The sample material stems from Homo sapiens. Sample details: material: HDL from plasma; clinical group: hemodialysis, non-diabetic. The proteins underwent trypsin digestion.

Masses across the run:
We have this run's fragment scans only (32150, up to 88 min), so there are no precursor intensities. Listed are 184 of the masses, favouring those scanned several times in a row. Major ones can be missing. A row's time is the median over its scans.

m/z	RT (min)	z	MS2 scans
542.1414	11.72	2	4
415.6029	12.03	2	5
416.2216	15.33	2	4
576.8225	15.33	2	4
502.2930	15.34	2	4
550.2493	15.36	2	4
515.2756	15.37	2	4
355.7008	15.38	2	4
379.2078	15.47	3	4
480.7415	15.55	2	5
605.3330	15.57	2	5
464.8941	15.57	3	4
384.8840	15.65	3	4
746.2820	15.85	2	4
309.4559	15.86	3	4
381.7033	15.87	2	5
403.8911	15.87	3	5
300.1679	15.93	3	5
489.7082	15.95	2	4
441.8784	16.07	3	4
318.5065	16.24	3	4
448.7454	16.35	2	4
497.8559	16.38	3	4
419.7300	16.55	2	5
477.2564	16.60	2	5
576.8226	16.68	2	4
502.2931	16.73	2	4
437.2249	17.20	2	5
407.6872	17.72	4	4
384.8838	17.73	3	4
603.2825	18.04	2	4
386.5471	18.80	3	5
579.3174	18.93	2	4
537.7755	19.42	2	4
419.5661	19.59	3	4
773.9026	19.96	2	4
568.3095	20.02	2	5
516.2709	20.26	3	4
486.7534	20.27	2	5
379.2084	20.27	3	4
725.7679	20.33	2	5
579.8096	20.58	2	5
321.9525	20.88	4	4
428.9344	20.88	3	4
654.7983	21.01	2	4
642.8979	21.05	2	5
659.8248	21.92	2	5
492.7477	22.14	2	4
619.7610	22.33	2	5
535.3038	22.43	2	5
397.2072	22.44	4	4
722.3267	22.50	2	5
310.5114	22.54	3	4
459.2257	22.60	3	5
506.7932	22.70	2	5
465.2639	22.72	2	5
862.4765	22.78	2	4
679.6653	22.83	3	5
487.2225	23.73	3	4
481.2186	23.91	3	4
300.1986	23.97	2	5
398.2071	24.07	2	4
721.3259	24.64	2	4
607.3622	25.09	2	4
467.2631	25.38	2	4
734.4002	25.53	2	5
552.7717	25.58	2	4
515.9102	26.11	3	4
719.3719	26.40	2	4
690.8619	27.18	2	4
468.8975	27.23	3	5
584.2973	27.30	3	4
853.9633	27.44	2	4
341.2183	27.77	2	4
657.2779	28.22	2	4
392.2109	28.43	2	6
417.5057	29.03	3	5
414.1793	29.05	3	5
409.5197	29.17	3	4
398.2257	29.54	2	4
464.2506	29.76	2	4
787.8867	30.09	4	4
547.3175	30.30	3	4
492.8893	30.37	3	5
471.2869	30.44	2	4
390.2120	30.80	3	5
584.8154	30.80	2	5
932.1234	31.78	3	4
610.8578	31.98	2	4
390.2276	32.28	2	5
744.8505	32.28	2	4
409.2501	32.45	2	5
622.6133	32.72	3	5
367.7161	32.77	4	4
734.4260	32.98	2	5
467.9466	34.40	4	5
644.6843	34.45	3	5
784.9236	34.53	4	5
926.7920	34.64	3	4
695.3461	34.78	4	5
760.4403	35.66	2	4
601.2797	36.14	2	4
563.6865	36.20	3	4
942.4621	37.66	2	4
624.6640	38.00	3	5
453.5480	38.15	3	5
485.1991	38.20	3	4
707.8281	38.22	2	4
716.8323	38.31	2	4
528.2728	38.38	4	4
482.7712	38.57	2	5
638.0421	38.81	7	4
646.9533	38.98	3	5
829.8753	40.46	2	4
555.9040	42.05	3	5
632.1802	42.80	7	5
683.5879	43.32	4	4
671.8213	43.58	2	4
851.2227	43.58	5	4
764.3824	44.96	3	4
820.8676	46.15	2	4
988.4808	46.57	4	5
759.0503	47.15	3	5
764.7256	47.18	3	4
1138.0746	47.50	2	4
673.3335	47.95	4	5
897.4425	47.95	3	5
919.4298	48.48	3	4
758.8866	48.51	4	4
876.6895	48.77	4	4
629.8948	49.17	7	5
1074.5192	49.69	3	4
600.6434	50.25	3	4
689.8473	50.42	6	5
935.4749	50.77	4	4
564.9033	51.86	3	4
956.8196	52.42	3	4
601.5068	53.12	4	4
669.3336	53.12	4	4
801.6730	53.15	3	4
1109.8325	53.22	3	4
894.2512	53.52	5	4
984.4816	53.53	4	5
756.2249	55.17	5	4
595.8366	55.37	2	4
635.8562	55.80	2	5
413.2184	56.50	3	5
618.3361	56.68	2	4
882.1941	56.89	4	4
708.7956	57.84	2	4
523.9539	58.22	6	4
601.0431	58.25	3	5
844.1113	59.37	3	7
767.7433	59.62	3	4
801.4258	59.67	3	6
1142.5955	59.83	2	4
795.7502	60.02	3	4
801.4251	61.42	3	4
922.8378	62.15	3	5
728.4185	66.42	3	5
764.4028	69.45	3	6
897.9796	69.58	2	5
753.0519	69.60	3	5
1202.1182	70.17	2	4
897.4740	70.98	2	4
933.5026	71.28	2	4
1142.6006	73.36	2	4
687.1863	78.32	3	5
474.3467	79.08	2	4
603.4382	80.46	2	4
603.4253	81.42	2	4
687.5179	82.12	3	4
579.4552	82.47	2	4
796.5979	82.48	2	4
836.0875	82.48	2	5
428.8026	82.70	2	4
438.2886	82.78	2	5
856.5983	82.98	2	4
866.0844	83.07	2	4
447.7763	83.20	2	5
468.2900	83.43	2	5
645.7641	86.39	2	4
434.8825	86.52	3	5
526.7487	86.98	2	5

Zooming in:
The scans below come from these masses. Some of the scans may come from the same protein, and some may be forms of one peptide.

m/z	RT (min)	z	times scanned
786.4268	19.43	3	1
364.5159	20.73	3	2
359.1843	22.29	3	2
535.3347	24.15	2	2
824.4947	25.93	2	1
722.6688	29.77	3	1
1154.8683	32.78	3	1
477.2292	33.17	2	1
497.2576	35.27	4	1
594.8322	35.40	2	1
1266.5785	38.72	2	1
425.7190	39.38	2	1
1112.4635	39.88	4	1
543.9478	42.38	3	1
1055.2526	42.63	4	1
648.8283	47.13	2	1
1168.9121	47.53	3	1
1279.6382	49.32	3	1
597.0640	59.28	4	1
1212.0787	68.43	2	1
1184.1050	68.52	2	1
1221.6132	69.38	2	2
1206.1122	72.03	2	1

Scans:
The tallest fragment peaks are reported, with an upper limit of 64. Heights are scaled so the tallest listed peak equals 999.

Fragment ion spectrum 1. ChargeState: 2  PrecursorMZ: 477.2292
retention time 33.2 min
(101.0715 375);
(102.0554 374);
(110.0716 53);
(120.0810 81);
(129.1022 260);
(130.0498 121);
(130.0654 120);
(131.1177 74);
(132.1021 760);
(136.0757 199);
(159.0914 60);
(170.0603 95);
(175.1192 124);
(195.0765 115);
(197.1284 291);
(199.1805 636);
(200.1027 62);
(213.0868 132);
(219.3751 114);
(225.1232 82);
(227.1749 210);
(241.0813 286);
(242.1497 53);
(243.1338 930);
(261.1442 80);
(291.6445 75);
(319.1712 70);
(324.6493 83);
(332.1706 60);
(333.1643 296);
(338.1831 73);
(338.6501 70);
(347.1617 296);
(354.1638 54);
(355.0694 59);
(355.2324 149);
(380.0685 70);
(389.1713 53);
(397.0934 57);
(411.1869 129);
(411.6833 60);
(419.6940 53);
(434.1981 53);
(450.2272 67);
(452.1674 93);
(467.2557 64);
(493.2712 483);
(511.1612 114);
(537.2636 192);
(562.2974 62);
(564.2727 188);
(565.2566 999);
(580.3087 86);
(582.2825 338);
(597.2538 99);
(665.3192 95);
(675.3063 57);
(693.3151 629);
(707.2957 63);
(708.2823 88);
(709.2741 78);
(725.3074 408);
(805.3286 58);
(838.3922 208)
Best hit: ILQADQEL and an aluminium ion in place of three protons (+23.958 Da), position not fixed by the fragments (fairly confident)
Marked peaks: 565.2566 b5+, 243.1338 y2-H2O+, 132.1021 y1+, 199.1805 a2+, 693.3151 b6+, 101.0715 immonium Q, 102.0554 immonium E, 227.1749 b2+, 537.2636 a5+, 355.2324 b3+, 511.1612 y4-NH3+, 665.3192 a6+, 261.1442 y2+, 709.2741 y6-H2O+, 805.3286 b7-NH3+, 397.0934 internal-D[Cation:Al]QE, 675.3063 b6-H2O+

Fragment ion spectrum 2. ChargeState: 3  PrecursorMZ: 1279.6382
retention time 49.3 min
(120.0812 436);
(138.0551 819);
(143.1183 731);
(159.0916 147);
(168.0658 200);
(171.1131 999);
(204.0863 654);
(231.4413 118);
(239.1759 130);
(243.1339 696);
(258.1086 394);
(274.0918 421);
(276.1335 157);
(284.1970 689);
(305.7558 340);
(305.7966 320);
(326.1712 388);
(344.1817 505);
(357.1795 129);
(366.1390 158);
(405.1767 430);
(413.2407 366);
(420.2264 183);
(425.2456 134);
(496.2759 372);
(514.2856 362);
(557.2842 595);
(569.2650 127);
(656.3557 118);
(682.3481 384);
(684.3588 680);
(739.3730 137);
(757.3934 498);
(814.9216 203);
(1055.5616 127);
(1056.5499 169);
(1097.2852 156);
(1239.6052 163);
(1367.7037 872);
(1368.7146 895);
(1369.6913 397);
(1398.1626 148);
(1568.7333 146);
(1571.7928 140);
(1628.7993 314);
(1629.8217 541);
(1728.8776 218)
Best hit: AVLETWGFNTNQEIFQEVVGGFPSQAQVTVHC[Carbamidomethyl]LK selected as M+3 (leaning) or AVLETWGFN[Deamidated]TNQEIFQEVVGGFPSQAQVTVHC[Carbamidomethyl]LK selected as M+2 (doubtful) or AVLETWGFNTN[Deamidated]QEIFQEVVGGFPSQAQVTVHC[Carbamidomethyl]LK selected as M+2 (doubtful)
Marked peaks under the best match: 171.1131 b2+, 1368.7146 y12+ 13C, 1367.7037 y12+, 143.1183 a2+, 243.1339 internal-LE, 284.1970 b3+, 684.3588 y12++, 557.2842 y4+, 344.1817 internal-LET, 757.3934 b7+, 120.0812 immonium F, 405.1767 internal-FQE, 258.1086 internal-QE, 326.1712 internal-LET-H2O, 682.3481 b6-H2O+, 496.2759 b5-H2O+, 413.2407 b4+, 514.2856 b5+, 1628.7993 y15+, 814.9216 y15++, 420.2264 y3+, 276.1335 internal-FQ, 159.0916 immonium W, 1571.7928 y14+, 739.3730 b7-H2O+, 357.1795 internal-QEV, 1055.5616 y9+, 656.3557 y5+

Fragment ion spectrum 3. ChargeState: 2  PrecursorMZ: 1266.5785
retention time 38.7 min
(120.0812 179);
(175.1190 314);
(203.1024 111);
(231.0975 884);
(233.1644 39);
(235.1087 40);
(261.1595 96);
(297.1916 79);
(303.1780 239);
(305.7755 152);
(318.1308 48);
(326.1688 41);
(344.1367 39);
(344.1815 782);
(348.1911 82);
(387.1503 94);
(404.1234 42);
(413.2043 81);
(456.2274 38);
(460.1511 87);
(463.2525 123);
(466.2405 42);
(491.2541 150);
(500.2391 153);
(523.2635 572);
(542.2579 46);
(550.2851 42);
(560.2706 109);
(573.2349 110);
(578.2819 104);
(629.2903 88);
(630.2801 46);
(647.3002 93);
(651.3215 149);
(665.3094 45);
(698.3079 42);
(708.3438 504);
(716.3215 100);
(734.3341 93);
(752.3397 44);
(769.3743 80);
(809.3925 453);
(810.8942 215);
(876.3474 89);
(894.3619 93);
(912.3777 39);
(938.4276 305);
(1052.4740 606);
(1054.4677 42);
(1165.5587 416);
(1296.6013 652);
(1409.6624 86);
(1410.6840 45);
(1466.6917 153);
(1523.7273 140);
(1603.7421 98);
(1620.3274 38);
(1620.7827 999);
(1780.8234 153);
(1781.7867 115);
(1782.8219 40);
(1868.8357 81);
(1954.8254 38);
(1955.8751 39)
Best hit: TELFSSSC[Carbamidomethyl]PGGIMLNETGQGYQR (confident)
Marked peaks: 1620.7827 y15+, 231.0975 b2+, 344.1815 b3+, 1296.6013 y11+, 1052.4740 y9+, 523.2635 y4+, 708.3438 y6+, 809.3925 y7+, 1165.5587 y10+, 175.1190 y1+, 938.4276 y8+, 303.1780 y2+, 810.8942 y15++, 120.0812 immonium F, 1780.8234 y16+, 1466.6917 y13+, 491.2541 b4+, 651.3215 y5+, 1523.7273 y14+, 463.2525 a4+, 203.1024 a2+, 560.2706 b5-H2O+, 578.2819 b5+, 1603.7421 y15-NH3+, 261.1595 internal-LF, 734.3341 b7-H2O+, 894.3619 b8-H2O+, 647.3002 b6-H2O+, 348.1911 internal-LFS, 665.3094 b6+, 752.3397 b7+, 466.2405 y3+, 550.2851 a5+, 326.1688 b3-H2O+, 235.1087 internal-FS, 912.3777 b8+, 233.1644 internal-LF-CO, 456.2274 internal-PGGIM

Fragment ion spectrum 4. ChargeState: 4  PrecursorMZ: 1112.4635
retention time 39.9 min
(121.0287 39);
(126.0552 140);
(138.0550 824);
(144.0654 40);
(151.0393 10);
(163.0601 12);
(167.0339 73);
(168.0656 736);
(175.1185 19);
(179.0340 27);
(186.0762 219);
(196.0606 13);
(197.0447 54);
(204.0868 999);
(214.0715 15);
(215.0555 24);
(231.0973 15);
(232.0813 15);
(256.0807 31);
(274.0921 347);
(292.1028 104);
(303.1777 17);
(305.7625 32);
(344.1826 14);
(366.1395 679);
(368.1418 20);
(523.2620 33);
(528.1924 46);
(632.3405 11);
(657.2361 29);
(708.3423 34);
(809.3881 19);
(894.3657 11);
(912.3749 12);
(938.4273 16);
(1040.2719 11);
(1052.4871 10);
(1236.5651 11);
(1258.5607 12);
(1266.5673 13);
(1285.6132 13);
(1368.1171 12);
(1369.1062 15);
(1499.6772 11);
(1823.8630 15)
Best hit: TELFSSSC[Carbamidomethyl]PGGIMLN[Glycan:HexNAc4Hex5NeuAc1]ETGQGYQR selected as M+1 (fairly confident)
Marked peaks: 204.0868 oxonium HexNAc, 138.0550 oxonium HexNAc fragment, 168.0656 oxonium HexNAc-2H2O, 366.1395 oxonium HexHexNAc, 274.0921 oxonium NeuAc-H2O, 186.0762 oxonium HexNAc-H2O, 292.1028 oxonium NeuAc, 528.1924 oxonium Hex2HexNAc, 144.0654 oxonium HexNAc fragment, 708.3423 y6+, 523.2620 y4+, 657.2361 oxonium HexHexNAcNeuAc, 175.1185 y1+, 809.3881 y7+, 303.1777 y2+, 938.4273 y8+, 231.0973 b2+, 344.1826 b3+, 1266.5673 Y0++, 1368.1171 Y1++, 912.3749 b8+, 1236.5651 b12+, 894.3657 b8-H2O+

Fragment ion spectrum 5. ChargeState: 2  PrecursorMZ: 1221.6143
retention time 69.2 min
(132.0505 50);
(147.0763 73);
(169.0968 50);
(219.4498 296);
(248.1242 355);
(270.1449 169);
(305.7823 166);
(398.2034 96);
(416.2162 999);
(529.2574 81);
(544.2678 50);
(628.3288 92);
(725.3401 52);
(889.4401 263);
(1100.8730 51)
Best hit: [Carbamidomethyl]-AGTELVNFLSYFVELGTQPATQ (doubtful) or AGTE[Carbamidomethyl]LVNFLSYFVELGTQPATQ (doubtful)
Marked peaks under the best match: 416.2162 y4+, 248.1242 y2+, 889.4401 b8+, 270.1449 internal-PAT, 398.2034 y4-H2O+, 628.3288 b6+, 529.2574 b5+, 147.0763 y1+, 725.3401 b7-NH3+, 544.2678 y5+, 169.0968 internal-PA

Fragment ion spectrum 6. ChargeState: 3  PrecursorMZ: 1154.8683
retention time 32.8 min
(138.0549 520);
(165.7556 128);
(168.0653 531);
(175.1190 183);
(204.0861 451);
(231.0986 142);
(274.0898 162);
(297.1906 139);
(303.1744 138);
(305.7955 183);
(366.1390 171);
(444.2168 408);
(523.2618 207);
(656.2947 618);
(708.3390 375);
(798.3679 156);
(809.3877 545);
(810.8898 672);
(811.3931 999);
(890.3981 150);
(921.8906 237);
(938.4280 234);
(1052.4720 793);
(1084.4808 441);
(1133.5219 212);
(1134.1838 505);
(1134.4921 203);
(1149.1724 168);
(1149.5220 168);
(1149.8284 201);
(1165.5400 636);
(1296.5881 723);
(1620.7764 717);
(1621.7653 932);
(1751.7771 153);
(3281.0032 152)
Compared with scan 3, the neutral mass is about 930.44 Da heavier. The peaks in common include that scan's y6+, y7+, y8+, y9+, y10+, y11+, y15+ and y15++.
Best hit: TEGRPDM[Oxidation]KTELFSSSC[Carbamidomethyl]PGGIMLNETGQGYQR (fairly confident)
Marked peaks: 811.3931 y15++ 13C, 1052.4720 y9+, 1296.5881 y11+, 1620.7764 y15+, 810.8898 y15++, 1165.5400 y10+, 656.2947 b6+, 809.3877 y7+, 444.2168 b4+, 708.3390 y6+, 921.8906 b16++, 938.4280 y8+, 1133.5219 prec-CH4SO+++, 523.2618 y4+, 175.1190 y1+, 1149.5220 b21++, 1149.1724 prec-NH3+++, 798.3679 b14++, 231.0986 b2+, 303.1744 y2+

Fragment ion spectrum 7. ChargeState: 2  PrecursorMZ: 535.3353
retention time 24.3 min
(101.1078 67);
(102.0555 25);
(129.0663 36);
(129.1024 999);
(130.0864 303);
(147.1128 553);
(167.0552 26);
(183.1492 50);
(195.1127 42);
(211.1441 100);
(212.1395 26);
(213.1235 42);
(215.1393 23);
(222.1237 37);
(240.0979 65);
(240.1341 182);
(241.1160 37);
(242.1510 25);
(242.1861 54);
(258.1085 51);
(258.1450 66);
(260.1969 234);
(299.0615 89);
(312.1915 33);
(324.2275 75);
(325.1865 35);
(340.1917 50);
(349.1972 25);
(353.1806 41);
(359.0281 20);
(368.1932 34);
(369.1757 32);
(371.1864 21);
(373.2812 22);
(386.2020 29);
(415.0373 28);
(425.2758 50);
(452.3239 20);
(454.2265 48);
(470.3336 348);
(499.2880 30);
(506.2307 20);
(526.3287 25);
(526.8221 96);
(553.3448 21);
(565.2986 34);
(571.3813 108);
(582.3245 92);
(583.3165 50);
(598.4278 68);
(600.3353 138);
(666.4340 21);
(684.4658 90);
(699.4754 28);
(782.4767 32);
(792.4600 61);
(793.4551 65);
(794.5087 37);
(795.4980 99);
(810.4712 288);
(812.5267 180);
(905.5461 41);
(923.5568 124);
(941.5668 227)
Best hit: KEQLTPLIK (confident)
Marked peaks: 129.1024 y1-H2O+, 147.1128 y1+, 470.3336 y4+, 130.0864 y1-NH3+, 810.4712 b7+, 260.1969 y2+, 941.5668 y8+, 240.1341 b2-H2O+, 812.5267 y7+, 600.3353 b5+, 923.5568 b8+, 571.3813 y5+, 211.1441 internal-PL, 795.4980 y7-NH3+, 526.8221 prec-NH3++, 582.3245 b5-H2O+, 684.4658 y6+, 324.2275 internal-PLI, 101.1078 a1+, 258.1450 b2+, 240.0979 internal-EQ-H2O, 792.4600 b7-H2O+, 242.1861 y2-H2O+, 258.1085 internal-EQ, 425.2758 internal-LTPL, 340.1917 b6-H2O++, 183.1492 internal-PL-CO, 905.5461 b8-H2O+, 794.5087 y7-H2O+, 241.1160 b2-NH3+, 368.1932 b3-H2O+, 312.1915 internal-LTP, 369.1757 b3-NH3+, 782.4767 a7+, 499.2880 b4+, 386.2020 b3+, 102.0555 immonium E, 349.1972 b6++, 526.3287 prec-H2O++, 242.1510 internal-QL, 215.1393 internal-LT, 373.2812 y3+, 452.3239 y4-H2O+

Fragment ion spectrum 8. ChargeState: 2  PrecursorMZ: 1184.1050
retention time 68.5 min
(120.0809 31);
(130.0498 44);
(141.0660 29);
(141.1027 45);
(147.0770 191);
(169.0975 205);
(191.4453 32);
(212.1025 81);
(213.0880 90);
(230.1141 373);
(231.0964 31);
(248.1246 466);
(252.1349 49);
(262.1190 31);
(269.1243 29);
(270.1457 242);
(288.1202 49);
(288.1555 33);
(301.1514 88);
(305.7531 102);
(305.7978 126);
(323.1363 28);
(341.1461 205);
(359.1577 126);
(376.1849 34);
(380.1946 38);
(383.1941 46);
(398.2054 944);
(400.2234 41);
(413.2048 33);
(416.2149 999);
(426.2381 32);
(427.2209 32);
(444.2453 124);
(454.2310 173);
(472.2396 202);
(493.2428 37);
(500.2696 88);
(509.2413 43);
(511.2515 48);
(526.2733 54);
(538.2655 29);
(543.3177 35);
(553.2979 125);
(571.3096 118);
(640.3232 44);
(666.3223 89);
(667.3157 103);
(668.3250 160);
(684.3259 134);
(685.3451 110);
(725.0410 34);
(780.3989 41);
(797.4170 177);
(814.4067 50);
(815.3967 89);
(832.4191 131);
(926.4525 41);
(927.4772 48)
Best hit: not identified

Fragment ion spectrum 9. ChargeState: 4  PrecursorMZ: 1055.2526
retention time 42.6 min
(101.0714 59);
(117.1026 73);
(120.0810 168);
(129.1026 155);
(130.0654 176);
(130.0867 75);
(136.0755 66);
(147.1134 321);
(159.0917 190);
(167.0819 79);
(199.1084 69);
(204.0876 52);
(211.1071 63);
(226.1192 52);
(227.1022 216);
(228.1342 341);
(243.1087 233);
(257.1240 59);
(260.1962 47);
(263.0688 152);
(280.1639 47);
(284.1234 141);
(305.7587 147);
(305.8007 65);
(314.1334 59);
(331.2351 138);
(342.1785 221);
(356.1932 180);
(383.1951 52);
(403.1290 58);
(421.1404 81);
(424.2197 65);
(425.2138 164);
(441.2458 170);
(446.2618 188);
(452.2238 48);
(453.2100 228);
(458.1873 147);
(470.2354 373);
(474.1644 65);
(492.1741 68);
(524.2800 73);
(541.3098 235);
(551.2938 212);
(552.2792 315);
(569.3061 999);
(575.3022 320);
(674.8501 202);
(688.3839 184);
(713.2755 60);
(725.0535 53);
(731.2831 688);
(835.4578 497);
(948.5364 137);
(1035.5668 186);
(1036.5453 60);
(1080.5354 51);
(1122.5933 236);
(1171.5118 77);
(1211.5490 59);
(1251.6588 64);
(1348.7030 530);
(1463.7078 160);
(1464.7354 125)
Best hit: VQQNVPSGTDTGDPQSKPLGDWAAGTM[Oxidation]DPESSIFIEDAIK (fairly confident)
Marked peaks: 569.3061 b5+, 1348.7030 y12+, 835.4578 y7+, 470.2354 b4+, 228.1342 b2+, 147.1134 y1+, 575.3022 y5+, 552.2792 b5-NH3+, 1122.5933 y10+, 541.3098 a5+, 243.1087 internal-QN, 453.2100 b4-NH3+, 342.1785 internal-QNV, 227.1022 internal-PE, 551.2938 b5-H2O+, 674.8501 y12++, 159.0917 immonium W, 446.2618 y4+, 1035.5668 y9+, 688.3839 y6+, 356.1932 b3+, 441.2458 internal-PQSK, 120.0810 immonium F, 1463.7078 y13+, 129.1026 y1-H2O+, 263.0688 internal-M[Oxidation]D, 458.1873 internal-PSGTD, 331.2351 y3+, 948.5364 y8+, 421.1404 internal-GTM[Oxidation]D, 130.0867 y1-NH3+, 199.1084 internal-PE-CO, 1251.6588 y11+, 211.1071 b2-NH3+, 314.1334 internal-PES, 257.1240 internal-QQ, 101.0714 immonium Q, 383.1951 internal-PLGD, 226.1192 internal-PQ, 452.2238 b4-H2O+, 260.1962 y2+

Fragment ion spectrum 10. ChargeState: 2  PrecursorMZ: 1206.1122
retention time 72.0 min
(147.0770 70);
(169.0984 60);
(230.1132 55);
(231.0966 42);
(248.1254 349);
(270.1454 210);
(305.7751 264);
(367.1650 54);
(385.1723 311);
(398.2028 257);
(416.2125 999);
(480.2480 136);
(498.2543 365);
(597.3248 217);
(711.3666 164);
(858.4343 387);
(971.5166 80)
Best hit: [Delta:H(2)C(2)]-AGTELVNFLSYFVELGTQPATQ (tentative)
Marked peaks: 416.2125 y4+, 858.4343 b8+, 498.2543 b5+, 248.1254 y2+, 385.1723 b4+, 398.2028 y4-H2O+, 597.3248 b6+, 270.1454 internal-PAT, 711.3666 b7+, 480.2480 b5-H2O+, 971.5166 b9+, 147.0770 y1+, 169.0984 internal-PA, 230.1132 y2-H2O+, 367.1650 b4-H2O+, 231.0966 y2-NH3+

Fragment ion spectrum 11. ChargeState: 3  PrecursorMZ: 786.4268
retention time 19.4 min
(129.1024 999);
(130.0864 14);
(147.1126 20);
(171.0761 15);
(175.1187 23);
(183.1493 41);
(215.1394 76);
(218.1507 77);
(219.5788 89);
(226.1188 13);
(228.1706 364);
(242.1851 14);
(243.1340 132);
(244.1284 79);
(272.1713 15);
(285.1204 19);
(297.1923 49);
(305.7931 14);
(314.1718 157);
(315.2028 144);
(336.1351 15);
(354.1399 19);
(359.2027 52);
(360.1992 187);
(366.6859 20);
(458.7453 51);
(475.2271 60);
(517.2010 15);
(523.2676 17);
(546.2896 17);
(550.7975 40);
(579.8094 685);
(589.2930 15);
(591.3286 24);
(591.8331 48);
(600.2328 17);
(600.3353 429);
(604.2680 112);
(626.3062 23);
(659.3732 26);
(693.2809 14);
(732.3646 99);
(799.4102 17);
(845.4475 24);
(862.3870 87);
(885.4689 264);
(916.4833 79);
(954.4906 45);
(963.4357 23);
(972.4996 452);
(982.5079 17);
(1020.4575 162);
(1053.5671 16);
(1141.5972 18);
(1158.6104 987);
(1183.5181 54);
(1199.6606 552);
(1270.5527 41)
Best hit: not identified

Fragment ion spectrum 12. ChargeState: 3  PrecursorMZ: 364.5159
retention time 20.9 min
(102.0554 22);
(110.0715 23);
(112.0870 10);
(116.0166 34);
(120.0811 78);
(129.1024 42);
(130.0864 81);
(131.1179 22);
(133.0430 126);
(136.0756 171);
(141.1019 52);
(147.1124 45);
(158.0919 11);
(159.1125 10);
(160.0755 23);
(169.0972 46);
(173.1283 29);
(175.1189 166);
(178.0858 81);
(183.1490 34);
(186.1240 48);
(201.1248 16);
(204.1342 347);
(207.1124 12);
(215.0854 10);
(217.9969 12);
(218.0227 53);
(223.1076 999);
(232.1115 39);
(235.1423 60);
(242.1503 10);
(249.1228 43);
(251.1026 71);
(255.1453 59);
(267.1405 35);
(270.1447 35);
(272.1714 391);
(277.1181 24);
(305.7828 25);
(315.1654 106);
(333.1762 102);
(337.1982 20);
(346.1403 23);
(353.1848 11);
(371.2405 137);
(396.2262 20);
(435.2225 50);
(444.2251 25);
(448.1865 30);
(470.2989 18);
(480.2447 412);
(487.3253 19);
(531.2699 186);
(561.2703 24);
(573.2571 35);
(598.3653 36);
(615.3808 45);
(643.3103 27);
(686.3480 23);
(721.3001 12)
Best hit: M[Oxidation]KDGLC[Carbamidomethyl]VPR (confident)
Marked peaks: 272.1714 y2+, 531.2699 y4+, 175.1189 y1+, 371.2405 y3+, 133.0430 immonium C(cam), 255.1453 y2-NH3+, 186.1240 y3++, 448.1865 b4+, 561.2703 b5+, 721.3001 b6+, 158.0919 y1-NH3+, 112.0870 immonium R-NH3

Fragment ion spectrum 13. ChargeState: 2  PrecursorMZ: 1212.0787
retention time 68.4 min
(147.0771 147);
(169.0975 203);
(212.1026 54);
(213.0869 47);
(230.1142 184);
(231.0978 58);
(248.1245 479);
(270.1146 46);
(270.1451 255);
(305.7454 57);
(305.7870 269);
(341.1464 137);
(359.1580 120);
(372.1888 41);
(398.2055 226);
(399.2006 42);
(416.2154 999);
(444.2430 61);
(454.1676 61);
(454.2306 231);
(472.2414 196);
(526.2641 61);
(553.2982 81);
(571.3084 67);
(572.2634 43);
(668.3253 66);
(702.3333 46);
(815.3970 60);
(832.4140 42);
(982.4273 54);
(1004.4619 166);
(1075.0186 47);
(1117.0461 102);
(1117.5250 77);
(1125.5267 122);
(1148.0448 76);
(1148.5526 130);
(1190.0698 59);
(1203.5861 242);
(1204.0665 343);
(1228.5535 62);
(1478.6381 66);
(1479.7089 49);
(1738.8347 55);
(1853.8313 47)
Best hit: AGTELVNFLSYFVELGTQPATQ and a potassium ion in place of a proton (+37.956 Da), position not fixed by the fragments (fairly confident)
Marked peaks: 416.2154 y4+, 248.1245 y2+, 270.1451 internal-PAT, 1203.5861 prec-NH3++, 454.2306 b5-H2O+, 398.2055 y4-H2O+, 169.0975 internal-PA, 472.2414 b5+, 230.1142 b3+, 147.0771 y1+, 341.1464 b4-H2O+, 359.1580 b4+, 553.2982 b6-H2O+, 571.3084 b6+, 668.3253 b7-NH3+, 1478.6381 y13+, 1228.5535 y11+, 444.2430 a5+, 526.2641 y5-H2O+, 815.3970 b8-NH3+, 231.0978 y2-NH3+, 1738.8347 y15+, 212.1026 b3-H2O+, 982.4273 y9+, 702.3333 y7+, 832.4140 b8+

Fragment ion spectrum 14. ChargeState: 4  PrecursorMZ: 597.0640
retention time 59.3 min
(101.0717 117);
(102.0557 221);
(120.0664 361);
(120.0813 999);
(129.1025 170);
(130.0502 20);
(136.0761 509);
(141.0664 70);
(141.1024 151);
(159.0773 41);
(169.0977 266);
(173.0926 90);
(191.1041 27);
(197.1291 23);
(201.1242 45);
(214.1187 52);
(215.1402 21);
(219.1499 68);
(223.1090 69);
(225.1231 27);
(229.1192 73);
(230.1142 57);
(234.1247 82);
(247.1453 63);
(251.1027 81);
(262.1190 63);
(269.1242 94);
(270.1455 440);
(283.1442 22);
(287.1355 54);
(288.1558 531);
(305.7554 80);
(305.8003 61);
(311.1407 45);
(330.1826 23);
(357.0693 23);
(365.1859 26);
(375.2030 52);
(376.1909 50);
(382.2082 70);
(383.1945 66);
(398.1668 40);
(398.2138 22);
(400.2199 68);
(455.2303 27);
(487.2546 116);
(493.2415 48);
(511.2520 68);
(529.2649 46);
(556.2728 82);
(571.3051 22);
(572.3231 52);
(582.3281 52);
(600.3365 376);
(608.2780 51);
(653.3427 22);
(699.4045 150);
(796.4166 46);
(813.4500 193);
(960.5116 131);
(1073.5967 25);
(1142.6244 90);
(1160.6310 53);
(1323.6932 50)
Best hit: KAGTELVNFLSYFVELGTQPAT (confident)
Marked peaks: 120.0813 immonium F, 288.1558 y3+, 136.0761 immonium Y, 270.1455 y3-H2O+, 600.3365 b6+, 120.0664 y1+, 169.0977 internal-PA, 102.0557 y1-H2O+, 813.4500 b8+, 141.1024 internal-PA-CO, 699.4045 b7+, 960.5116 b9+, 101.0717 immonium Q, 487.2546 b5+, 269.1242 internal-GTQ-H2O, 173.0926 y2-H2O+, 1142.6244 b11-H2O+, 556.2728 y6-H2O+, 234.1247 internal-NF-CO, 251.1027 internal-SY, 229.1192 internal-VE, 141.0664 internal-GT-H2O, 223.1090 internal-SY-CO, 400.2199 internal-LGTQ, 511.2520 internal-FLSY, 219.1499 internal-FV-CO, 247.1453 internal-FV, 262.1190 internal-NF, 230.1142 internal-TQ, 287.1355 internal-GTQ, 1160.6310 b11+, 375.2030 internal-NFL, 582.3281 b6-H2O+, 214.1187 internal-VN, 1323.6932 b12+, 796.4166 b8-NH3+, 201.1242 internal-LS, 311.1407 internal-YF, 159.0773 internal-GT, 191.1041 y2+, 1073.5967 b10+, 653.3427 b12-H2O++, 283.1442 internal-YF-CO

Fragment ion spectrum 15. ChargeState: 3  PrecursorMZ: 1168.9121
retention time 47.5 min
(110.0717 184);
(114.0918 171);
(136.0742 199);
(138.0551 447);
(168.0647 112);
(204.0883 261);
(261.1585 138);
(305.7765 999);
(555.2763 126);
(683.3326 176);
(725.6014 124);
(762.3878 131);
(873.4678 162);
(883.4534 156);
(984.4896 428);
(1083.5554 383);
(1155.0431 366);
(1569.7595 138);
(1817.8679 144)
Best hit: FLFPRPDQQHSVAYTFEEDIVTTVQASYSK selected as M+1 (fairly confident)
Marked peaks: 984.4896 y9+, 1083.5554 y10+, 136.0742 immonium Y, 110.0717 immonium H, 683.3326 y6+, 873.4678 b7+, 883.4534 y8+, 1817.8679 y16+, 1569.7595 y14+, 261.1585 b2+, 762.3878 b13++, 555.2763 y5+

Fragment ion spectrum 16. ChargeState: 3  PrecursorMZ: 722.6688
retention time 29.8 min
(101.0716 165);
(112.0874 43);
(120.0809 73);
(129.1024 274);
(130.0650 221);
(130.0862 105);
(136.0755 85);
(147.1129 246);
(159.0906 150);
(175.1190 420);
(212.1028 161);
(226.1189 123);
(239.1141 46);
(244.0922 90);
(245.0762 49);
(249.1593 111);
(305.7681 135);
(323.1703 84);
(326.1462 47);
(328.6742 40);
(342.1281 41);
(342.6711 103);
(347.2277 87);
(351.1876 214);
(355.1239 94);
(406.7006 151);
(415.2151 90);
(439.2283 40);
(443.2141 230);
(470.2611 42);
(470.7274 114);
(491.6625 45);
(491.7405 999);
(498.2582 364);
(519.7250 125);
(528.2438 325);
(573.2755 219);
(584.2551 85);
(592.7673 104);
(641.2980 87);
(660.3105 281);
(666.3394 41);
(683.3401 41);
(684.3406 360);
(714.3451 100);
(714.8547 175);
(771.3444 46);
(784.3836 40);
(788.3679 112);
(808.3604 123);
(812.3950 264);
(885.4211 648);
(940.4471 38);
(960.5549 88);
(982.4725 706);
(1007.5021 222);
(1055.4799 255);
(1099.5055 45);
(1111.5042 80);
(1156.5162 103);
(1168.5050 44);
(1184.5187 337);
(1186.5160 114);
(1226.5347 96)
Best hit: not identified

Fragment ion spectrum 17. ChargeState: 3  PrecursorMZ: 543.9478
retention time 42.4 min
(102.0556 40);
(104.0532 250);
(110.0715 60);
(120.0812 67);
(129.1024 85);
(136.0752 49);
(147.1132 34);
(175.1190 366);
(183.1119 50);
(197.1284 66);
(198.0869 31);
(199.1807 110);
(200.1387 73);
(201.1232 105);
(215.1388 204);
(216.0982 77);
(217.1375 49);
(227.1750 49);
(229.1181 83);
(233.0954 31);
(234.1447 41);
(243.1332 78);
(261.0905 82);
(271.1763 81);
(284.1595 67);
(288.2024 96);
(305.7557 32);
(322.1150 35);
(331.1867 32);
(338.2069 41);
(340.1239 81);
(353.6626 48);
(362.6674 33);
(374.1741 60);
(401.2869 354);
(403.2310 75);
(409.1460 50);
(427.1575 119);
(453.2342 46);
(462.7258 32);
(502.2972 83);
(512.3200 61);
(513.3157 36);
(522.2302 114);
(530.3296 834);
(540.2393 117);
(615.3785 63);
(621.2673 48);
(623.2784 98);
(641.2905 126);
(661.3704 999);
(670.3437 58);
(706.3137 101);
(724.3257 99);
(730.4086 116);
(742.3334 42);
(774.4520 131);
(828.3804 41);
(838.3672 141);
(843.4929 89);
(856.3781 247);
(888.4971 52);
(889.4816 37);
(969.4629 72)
Best hit: DSHSLTTNIMEILR (confident)
Marked peaks: 661.3704 y5+, 530.3296 y4+, 175.1190 y1+, 401.2869 y3+, 104.0532 immonium M, 856.3781 b8+, 215.1388 internal-LT, 838.3672 b8-H2O+, 774.4520 y6+, 641.2905 b6+, 427.1575 b4+, 540.2393 b5+, 522.2302 b5-H2O+, 199.1807 internal-IL-CO, 201.1232 internal-SL, 724.3257 b7-H2O+, 623.2784 b6-H2O+, 288.2024 y2+, 261.0905 internal-ME, 271.1763 y2-NH3+, 340.1239 b3+, 216.0982 internal-TN, 969.4629 b9+, 197.1284 internal-LT-H2O, 512.3200 y4-H2O+, 374.1741 internal-IME, 110.0715 immonium H, 888.4971 y7+, 409.1460 b4-H2O+, 183.1119 internal-SL-H2O, 227.1750 internal-IL, 742.3334 b7+, 828.3804 a8+, 102.0556 immonium E, 322.1150 b3-H2O+, 362.6674 b7-H2O++, 331.1867 y5++, 198.0869 internal-TN-H2O, 233.0954 internal-ME-CO
Probable second peptide in the scan: EIIDLVLDR, 2+, precursor 543.31. Ions: 243.1332 b2+, 403.2310 y3+, 502.2972 y4+, 615.3785 y5+, 730.4086 y6+, 843.4929 y7+

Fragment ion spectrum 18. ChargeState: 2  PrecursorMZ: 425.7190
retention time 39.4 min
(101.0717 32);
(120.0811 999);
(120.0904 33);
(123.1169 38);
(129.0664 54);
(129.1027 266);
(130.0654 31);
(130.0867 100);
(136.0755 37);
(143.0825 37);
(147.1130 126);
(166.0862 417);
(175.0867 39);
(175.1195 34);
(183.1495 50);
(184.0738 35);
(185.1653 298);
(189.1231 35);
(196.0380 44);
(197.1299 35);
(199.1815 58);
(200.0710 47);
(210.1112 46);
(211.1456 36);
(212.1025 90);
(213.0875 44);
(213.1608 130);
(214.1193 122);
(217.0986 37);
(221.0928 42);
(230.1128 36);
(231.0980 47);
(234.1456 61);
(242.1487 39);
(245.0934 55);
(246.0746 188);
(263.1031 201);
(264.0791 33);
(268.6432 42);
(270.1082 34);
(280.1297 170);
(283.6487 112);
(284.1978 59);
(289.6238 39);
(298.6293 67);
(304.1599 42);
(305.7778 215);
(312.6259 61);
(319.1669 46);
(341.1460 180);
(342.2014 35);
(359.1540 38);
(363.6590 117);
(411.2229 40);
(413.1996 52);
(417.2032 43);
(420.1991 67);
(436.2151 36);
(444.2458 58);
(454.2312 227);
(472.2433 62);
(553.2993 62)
Compared with scan 13, this peptide measures about 1572.72 Da lighter. Recurring here: that scan's b3+, b4+ and b5+.
Best hit: AGTELVNF (confident)
Marked peaks: 120.0811 immonium F, 166.0862 y1+, 185.1653 internal-LV-CO, 454.2312 b5-H2O+, 263.1031 y2-NH3+, 341.1460 b4-H2O+, 280.1297 y2+, 213.1608 internal-LV, 214.1193 internal-VN, 212.1025 b3-H2O+, 472.2433 b5+, 553.2993 b6-H2O+, 444.2458 a5+, 129.0664 b2+, 231.0980 internal-TE, 213.0875 internal-TE-H2O, 417.2032 prec-NH3++, 359.1540 b4+, 230.1128 b3+, 342.2014 internal-ELV, 101.0717 a2+

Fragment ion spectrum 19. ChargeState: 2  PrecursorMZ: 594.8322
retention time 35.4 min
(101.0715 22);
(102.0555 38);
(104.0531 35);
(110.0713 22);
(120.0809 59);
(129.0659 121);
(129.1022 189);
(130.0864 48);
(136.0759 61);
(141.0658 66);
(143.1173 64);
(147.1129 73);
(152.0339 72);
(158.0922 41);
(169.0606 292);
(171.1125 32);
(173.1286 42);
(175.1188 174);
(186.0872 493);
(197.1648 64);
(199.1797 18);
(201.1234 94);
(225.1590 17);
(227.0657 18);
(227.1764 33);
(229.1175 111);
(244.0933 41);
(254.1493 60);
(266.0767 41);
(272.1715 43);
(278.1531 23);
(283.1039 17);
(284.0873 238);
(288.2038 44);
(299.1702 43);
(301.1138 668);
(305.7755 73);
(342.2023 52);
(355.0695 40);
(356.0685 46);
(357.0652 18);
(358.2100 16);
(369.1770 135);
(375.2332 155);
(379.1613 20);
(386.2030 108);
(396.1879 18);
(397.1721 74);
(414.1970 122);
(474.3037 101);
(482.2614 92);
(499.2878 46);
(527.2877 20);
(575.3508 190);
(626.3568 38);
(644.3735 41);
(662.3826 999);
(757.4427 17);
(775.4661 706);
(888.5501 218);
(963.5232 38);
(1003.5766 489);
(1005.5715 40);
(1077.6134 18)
Best hit: GQDLLSTVSIR (confident)
Marked peaks: 662.3826 y6+, 775.4661 y7+, 301.1138 b3+, 186.0872 b2+, 1003.5766 y9+, 169.0606 b2-NH3+, 284.0873 b3-NH3+, 888.5501 y8+, 575.3508 y5+, 175.1188 y1+, 375.2332 y3+, 414.1970 b4+, 229.1175 internal-DL, 386.2030 a4+, 474.3037 y4+, 201.1234 internal-LS, 397.1721 b4-NH3+, 342.2023 internal-DLL, 288.2038 y2+, 173.1286 internal-LS-CO, 644.3735 y6-H2O+, 158.0922 a2+, 244.0933 internal-QD, 227.1764 internal-LL, 101.0715 immonium Q, 199.1797 internal-LL-CO, 396.1879 b4-H2O+, 283.1039 b3-H2O+, 358.2100 y3-NH3+

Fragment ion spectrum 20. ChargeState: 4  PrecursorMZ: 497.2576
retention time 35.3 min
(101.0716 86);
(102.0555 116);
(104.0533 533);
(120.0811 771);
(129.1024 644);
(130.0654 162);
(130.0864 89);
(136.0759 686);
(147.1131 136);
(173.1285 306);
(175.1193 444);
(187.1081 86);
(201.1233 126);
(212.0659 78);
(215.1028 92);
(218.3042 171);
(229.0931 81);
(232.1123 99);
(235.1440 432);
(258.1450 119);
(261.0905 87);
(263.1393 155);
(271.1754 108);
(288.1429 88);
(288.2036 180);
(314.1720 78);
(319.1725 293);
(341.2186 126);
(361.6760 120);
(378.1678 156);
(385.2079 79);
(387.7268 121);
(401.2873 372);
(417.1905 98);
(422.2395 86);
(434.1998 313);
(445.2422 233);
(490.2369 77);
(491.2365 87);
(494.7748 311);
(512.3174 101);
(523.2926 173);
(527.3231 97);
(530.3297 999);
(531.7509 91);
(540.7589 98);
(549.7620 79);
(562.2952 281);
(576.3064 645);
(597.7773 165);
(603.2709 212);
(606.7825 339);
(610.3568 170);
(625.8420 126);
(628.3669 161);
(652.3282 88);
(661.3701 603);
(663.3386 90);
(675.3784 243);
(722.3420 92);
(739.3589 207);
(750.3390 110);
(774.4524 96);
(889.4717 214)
Compared with scan 17, this peptide measures about 356.18 Da heavier. Shared peaks include that scan's y1+, y2+, y3+, y4+, y5+ and y6+.
Best hit: NNKDSHSLTTNIMEILR (confident)
Marked peaks: 530.3297 y4+, 661.3701 y5+, 104.0533 immonium M, 175.1193 y1+, 401.2873 y3+, 606.7825 b11++, 288.2036 y2+, 597.7773 b11-H2O++, 387.7268 y6++, 102.0555 immonium E, 271.1754 y2-NH3+, 512.3174 y4-H2O+, 540.7589 b10-H2O++, 774.4524 y6+, 229.0931 b2+, 549.7620 b10++, 212.0659 b2-NH3+, 490.2369 b9-H2O++
Probable second peptide in the scan: MREWFSETFQK, 3+, precursor 496.90. Ions: 147.1131 y1+, 417.1905 b3+, 422.2395 y3+, 603.2709 b4+, 652.3282 y5+, 739.3589 y6+, 750.3390 b5+

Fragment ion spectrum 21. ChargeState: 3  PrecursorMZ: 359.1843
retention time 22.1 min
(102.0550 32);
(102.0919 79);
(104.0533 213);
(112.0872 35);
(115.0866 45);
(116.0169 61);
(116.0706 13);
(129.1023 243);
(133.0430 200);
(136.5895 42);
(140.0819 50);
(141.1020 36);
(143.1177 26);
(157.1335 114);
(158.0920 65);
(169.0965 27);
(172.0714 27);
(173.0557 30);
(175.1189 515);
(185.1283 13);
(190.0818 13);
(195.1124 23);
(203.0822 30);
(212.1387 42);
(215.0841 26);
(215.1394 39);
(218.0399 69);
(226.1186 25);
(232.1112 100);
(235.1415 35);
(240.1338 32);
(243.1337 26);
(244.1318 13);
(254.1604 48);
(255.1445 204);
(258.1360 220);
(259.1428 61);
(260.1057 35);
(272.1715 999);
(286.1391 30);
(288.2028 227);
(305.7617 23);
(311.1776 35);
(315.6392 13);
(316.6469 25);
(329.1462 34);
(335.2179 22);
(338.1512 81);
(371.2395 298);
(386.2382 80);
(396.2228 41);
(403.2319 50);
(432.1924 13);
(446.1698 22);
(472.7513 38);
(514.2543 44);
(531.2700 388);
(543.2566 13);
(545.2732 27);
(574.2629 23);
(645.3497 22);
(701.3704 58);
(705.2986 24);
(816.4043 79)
Compared with scan 12, the neutral mass is about 15.99 Da lighter. Recurring here: scan 12's y1+, y2+, y3+ and y4+. Moved by the same mass: scan 12's b4+ to 432.1924, b5+ to 545.2732, b6+ to 705.2986.
Best hit: MKDGLC[Carbamidomethyl]VPR (confident)
Marked peaks: 272.1715 y2+, 175.1189 y1+, 531.2700 y4+, 371.2395 y3+, 104.0533 immonium M, 255.1445 y2-NH3+, 133.0430 immonium C(cam), 232.1112 internal-C[Carbamidomethyl]V-CO, 816.4043 y7+, 158.0920 y1-NH3+, 701.3704 y6+, 254.1604 y2-H2O+, 136.5895 y2++, 472.7513 y8++, 112.0872 immonium R-NH3, 260.1057 internal-C[Carbamidomethyl]V, 173.0557 internal-DG, 286.1391 internal-DGL, 545.2732 b5+, 705.2986 b6+, 446.1698 internal-DGLC[Carbamidomethyl], 432.1924 b4+

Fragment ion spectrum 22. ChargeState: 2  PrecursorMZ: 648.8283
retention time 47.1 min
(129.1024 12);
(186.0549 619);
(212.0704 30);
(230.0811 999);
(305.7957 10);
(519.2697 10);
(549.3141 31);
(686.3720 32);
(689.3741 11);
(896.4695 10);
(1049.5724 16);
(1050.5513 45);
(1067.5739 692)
Best hit: no reliable match

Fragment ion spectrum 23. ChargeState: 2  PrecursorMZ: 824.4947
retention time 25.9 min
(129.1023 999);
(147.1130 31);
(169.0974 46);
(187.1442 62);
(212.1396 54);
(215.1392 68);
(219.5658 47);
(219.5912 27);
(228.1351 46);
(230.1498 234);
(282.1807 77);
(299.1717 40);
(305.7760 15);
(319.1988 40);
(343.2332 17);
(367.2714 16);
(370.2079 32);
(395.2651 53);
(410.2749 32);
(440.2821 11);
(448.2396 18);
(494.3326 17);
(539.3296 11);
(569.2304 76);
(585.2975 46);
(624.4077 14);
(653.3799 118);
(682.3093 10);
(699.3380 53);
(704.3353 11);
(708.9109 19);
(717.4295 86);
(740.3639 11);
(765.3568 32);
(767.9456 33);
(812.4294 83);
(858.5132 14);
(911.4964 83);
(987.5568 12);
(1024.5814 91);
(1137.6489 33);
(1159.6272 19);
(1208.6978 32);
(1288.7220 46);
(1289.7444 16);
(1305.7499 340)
Best hit: ITKPALLVLNHETAK (confident)
Marked peaks: 129.1023 y1-H2O+, 1305.7499 y12+, 230.1498 internal-TK, 653.3799 y12++, 1024.5814 y9+, 717.4295 y13++, 911.4964 y8+, 812.4294 y7+, 282.1807 internal-PAL, 215.1392 b2+, 187.1442 a2+, 212.1396 internal-TK-H2O, 699.3380 y6+, 395.2651 internal-PALL, 585.2975 y5+, 169.0974 internal-PA, 228.1351 internal-LN, 1288.7220 y12-NH3+, 319.1988 y3+, 767.9456 y14++, 1137.6489 y10+, 410.2749 b8-NH3++, 1208.6978 y11+, 147.1130 y1+, 708.9109 y13-NH3++, 448.2396 y4+, 494.3326 internal-PALLV, 343.2332 b3+, 624.4077 b6+, 440.2821 b4+, 682.3093 y6-NH3+

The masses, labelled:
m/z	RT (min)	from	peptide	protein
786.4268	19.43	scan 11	unlabelled	-
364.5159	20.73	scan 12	M[Oxidation]KDGLC[Carbamidomethyl]VPR	APOM
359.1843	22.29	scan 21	MKDGLC[Carbamidomethyl]VPR	APOM
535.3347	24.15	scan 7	KEQLTPLIK	APOA2
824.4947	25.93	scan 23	ITKPALLVLNHETAK	CETP
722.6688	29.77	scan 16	unlabelled	-
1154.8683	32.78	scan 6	TEGRPDM[Oxidation]KTELFSSSC[Carbamidomethyl]PGGIMLNETGQGYQR	APOM
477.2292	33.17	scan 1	ILQADQEL plus an aluminium ion in place of three protons (+23.958 Da), site not determined	APOL1
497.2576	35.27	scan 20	NNKDSHSLTTNIMEILR	FGA
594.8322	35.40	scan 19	GQDLLSTVSIR	GP1BA
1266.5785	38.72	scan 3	TELFSSSC[Carbamidomethyl]PGGIMLNETGQGYQR	APOM
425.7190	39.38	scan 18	AGTELVNF	APOA2
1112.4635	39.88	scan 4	TELFSSSC[Carbamidomethyl]PGGIMLN[Glycan:HexNAc4Hex5NeuAc1]ETGQGYQR selected as M+1	APOM
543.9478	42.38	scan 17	DSHSLTTNIMEILR	FGA
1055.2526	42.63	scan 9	VQQNVPSGTDTGDPQSKPLGDWAAGTM[Oxidation]DPESSIFIEDAIK	APOL1
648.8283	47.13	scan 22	unlabelled	-
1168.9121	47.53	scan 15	FLFPRPDQQHSVAYTFEEDIVTTVQASYSK selected as M+1	CETP
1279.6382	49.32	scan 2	AVLETWGFNTNQEIFQEVVGGFPSQAQVTVHC[Carbamidomethyl]LK selected as M+3 (uncertain)	CETP
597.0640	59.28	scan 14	KAGTELVNFLSYFVELGTQPAT	APOA2
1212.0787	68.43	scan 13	AGTELVNFLSYFVELGTQPATQ + a potassium ion in place of a proton (+37.956 Da) (site open)	APOA2
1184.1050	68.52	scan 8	unlabelled	-
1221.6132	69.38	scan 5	[Carbamidomethyl]-AGTELVNFLSYFVELGTQPATQ (only a guess)	APOA2, if the peptide is right
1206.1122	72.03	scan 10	[Delta:H(2)C(2)]-AGTELVNFLSYFVELGTQPATQ (only a guess)	APOA2, if the peptide is right

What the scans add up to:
- Scans 1 and 9: 2 peptides of Apolipoprotein L1 (APOL1, O14791). These scans cover residues 34-73 and 391-398 of its 398 residues.
- Scans 2, 15 and 23: 3 peptides of Cholesteryl ester transfer protein (CETP, P11597). These scans cover residues 32-46, 311-344 and 365-394 of its 493 residues.
- Scans 3, 4, 6, 12 and 21: 3 peptides of Apolipoprotein M (APOM, O95445). These scans cover residues 90-98 and 113-143 of its 188 residues.
- Scans 7, 13, 14 and 18: 4 peptides of Apolipoprotein A-II (APOA2, P02652). These scans cover residues 69-100 of its 100 residues. Scans 5 and 10 may belong here too.
- Scans 17 and 20: 2 peptides of Fibrinogen alpha chain (FGA, P02671). These scans cover residues 98-114 of its 866 residues.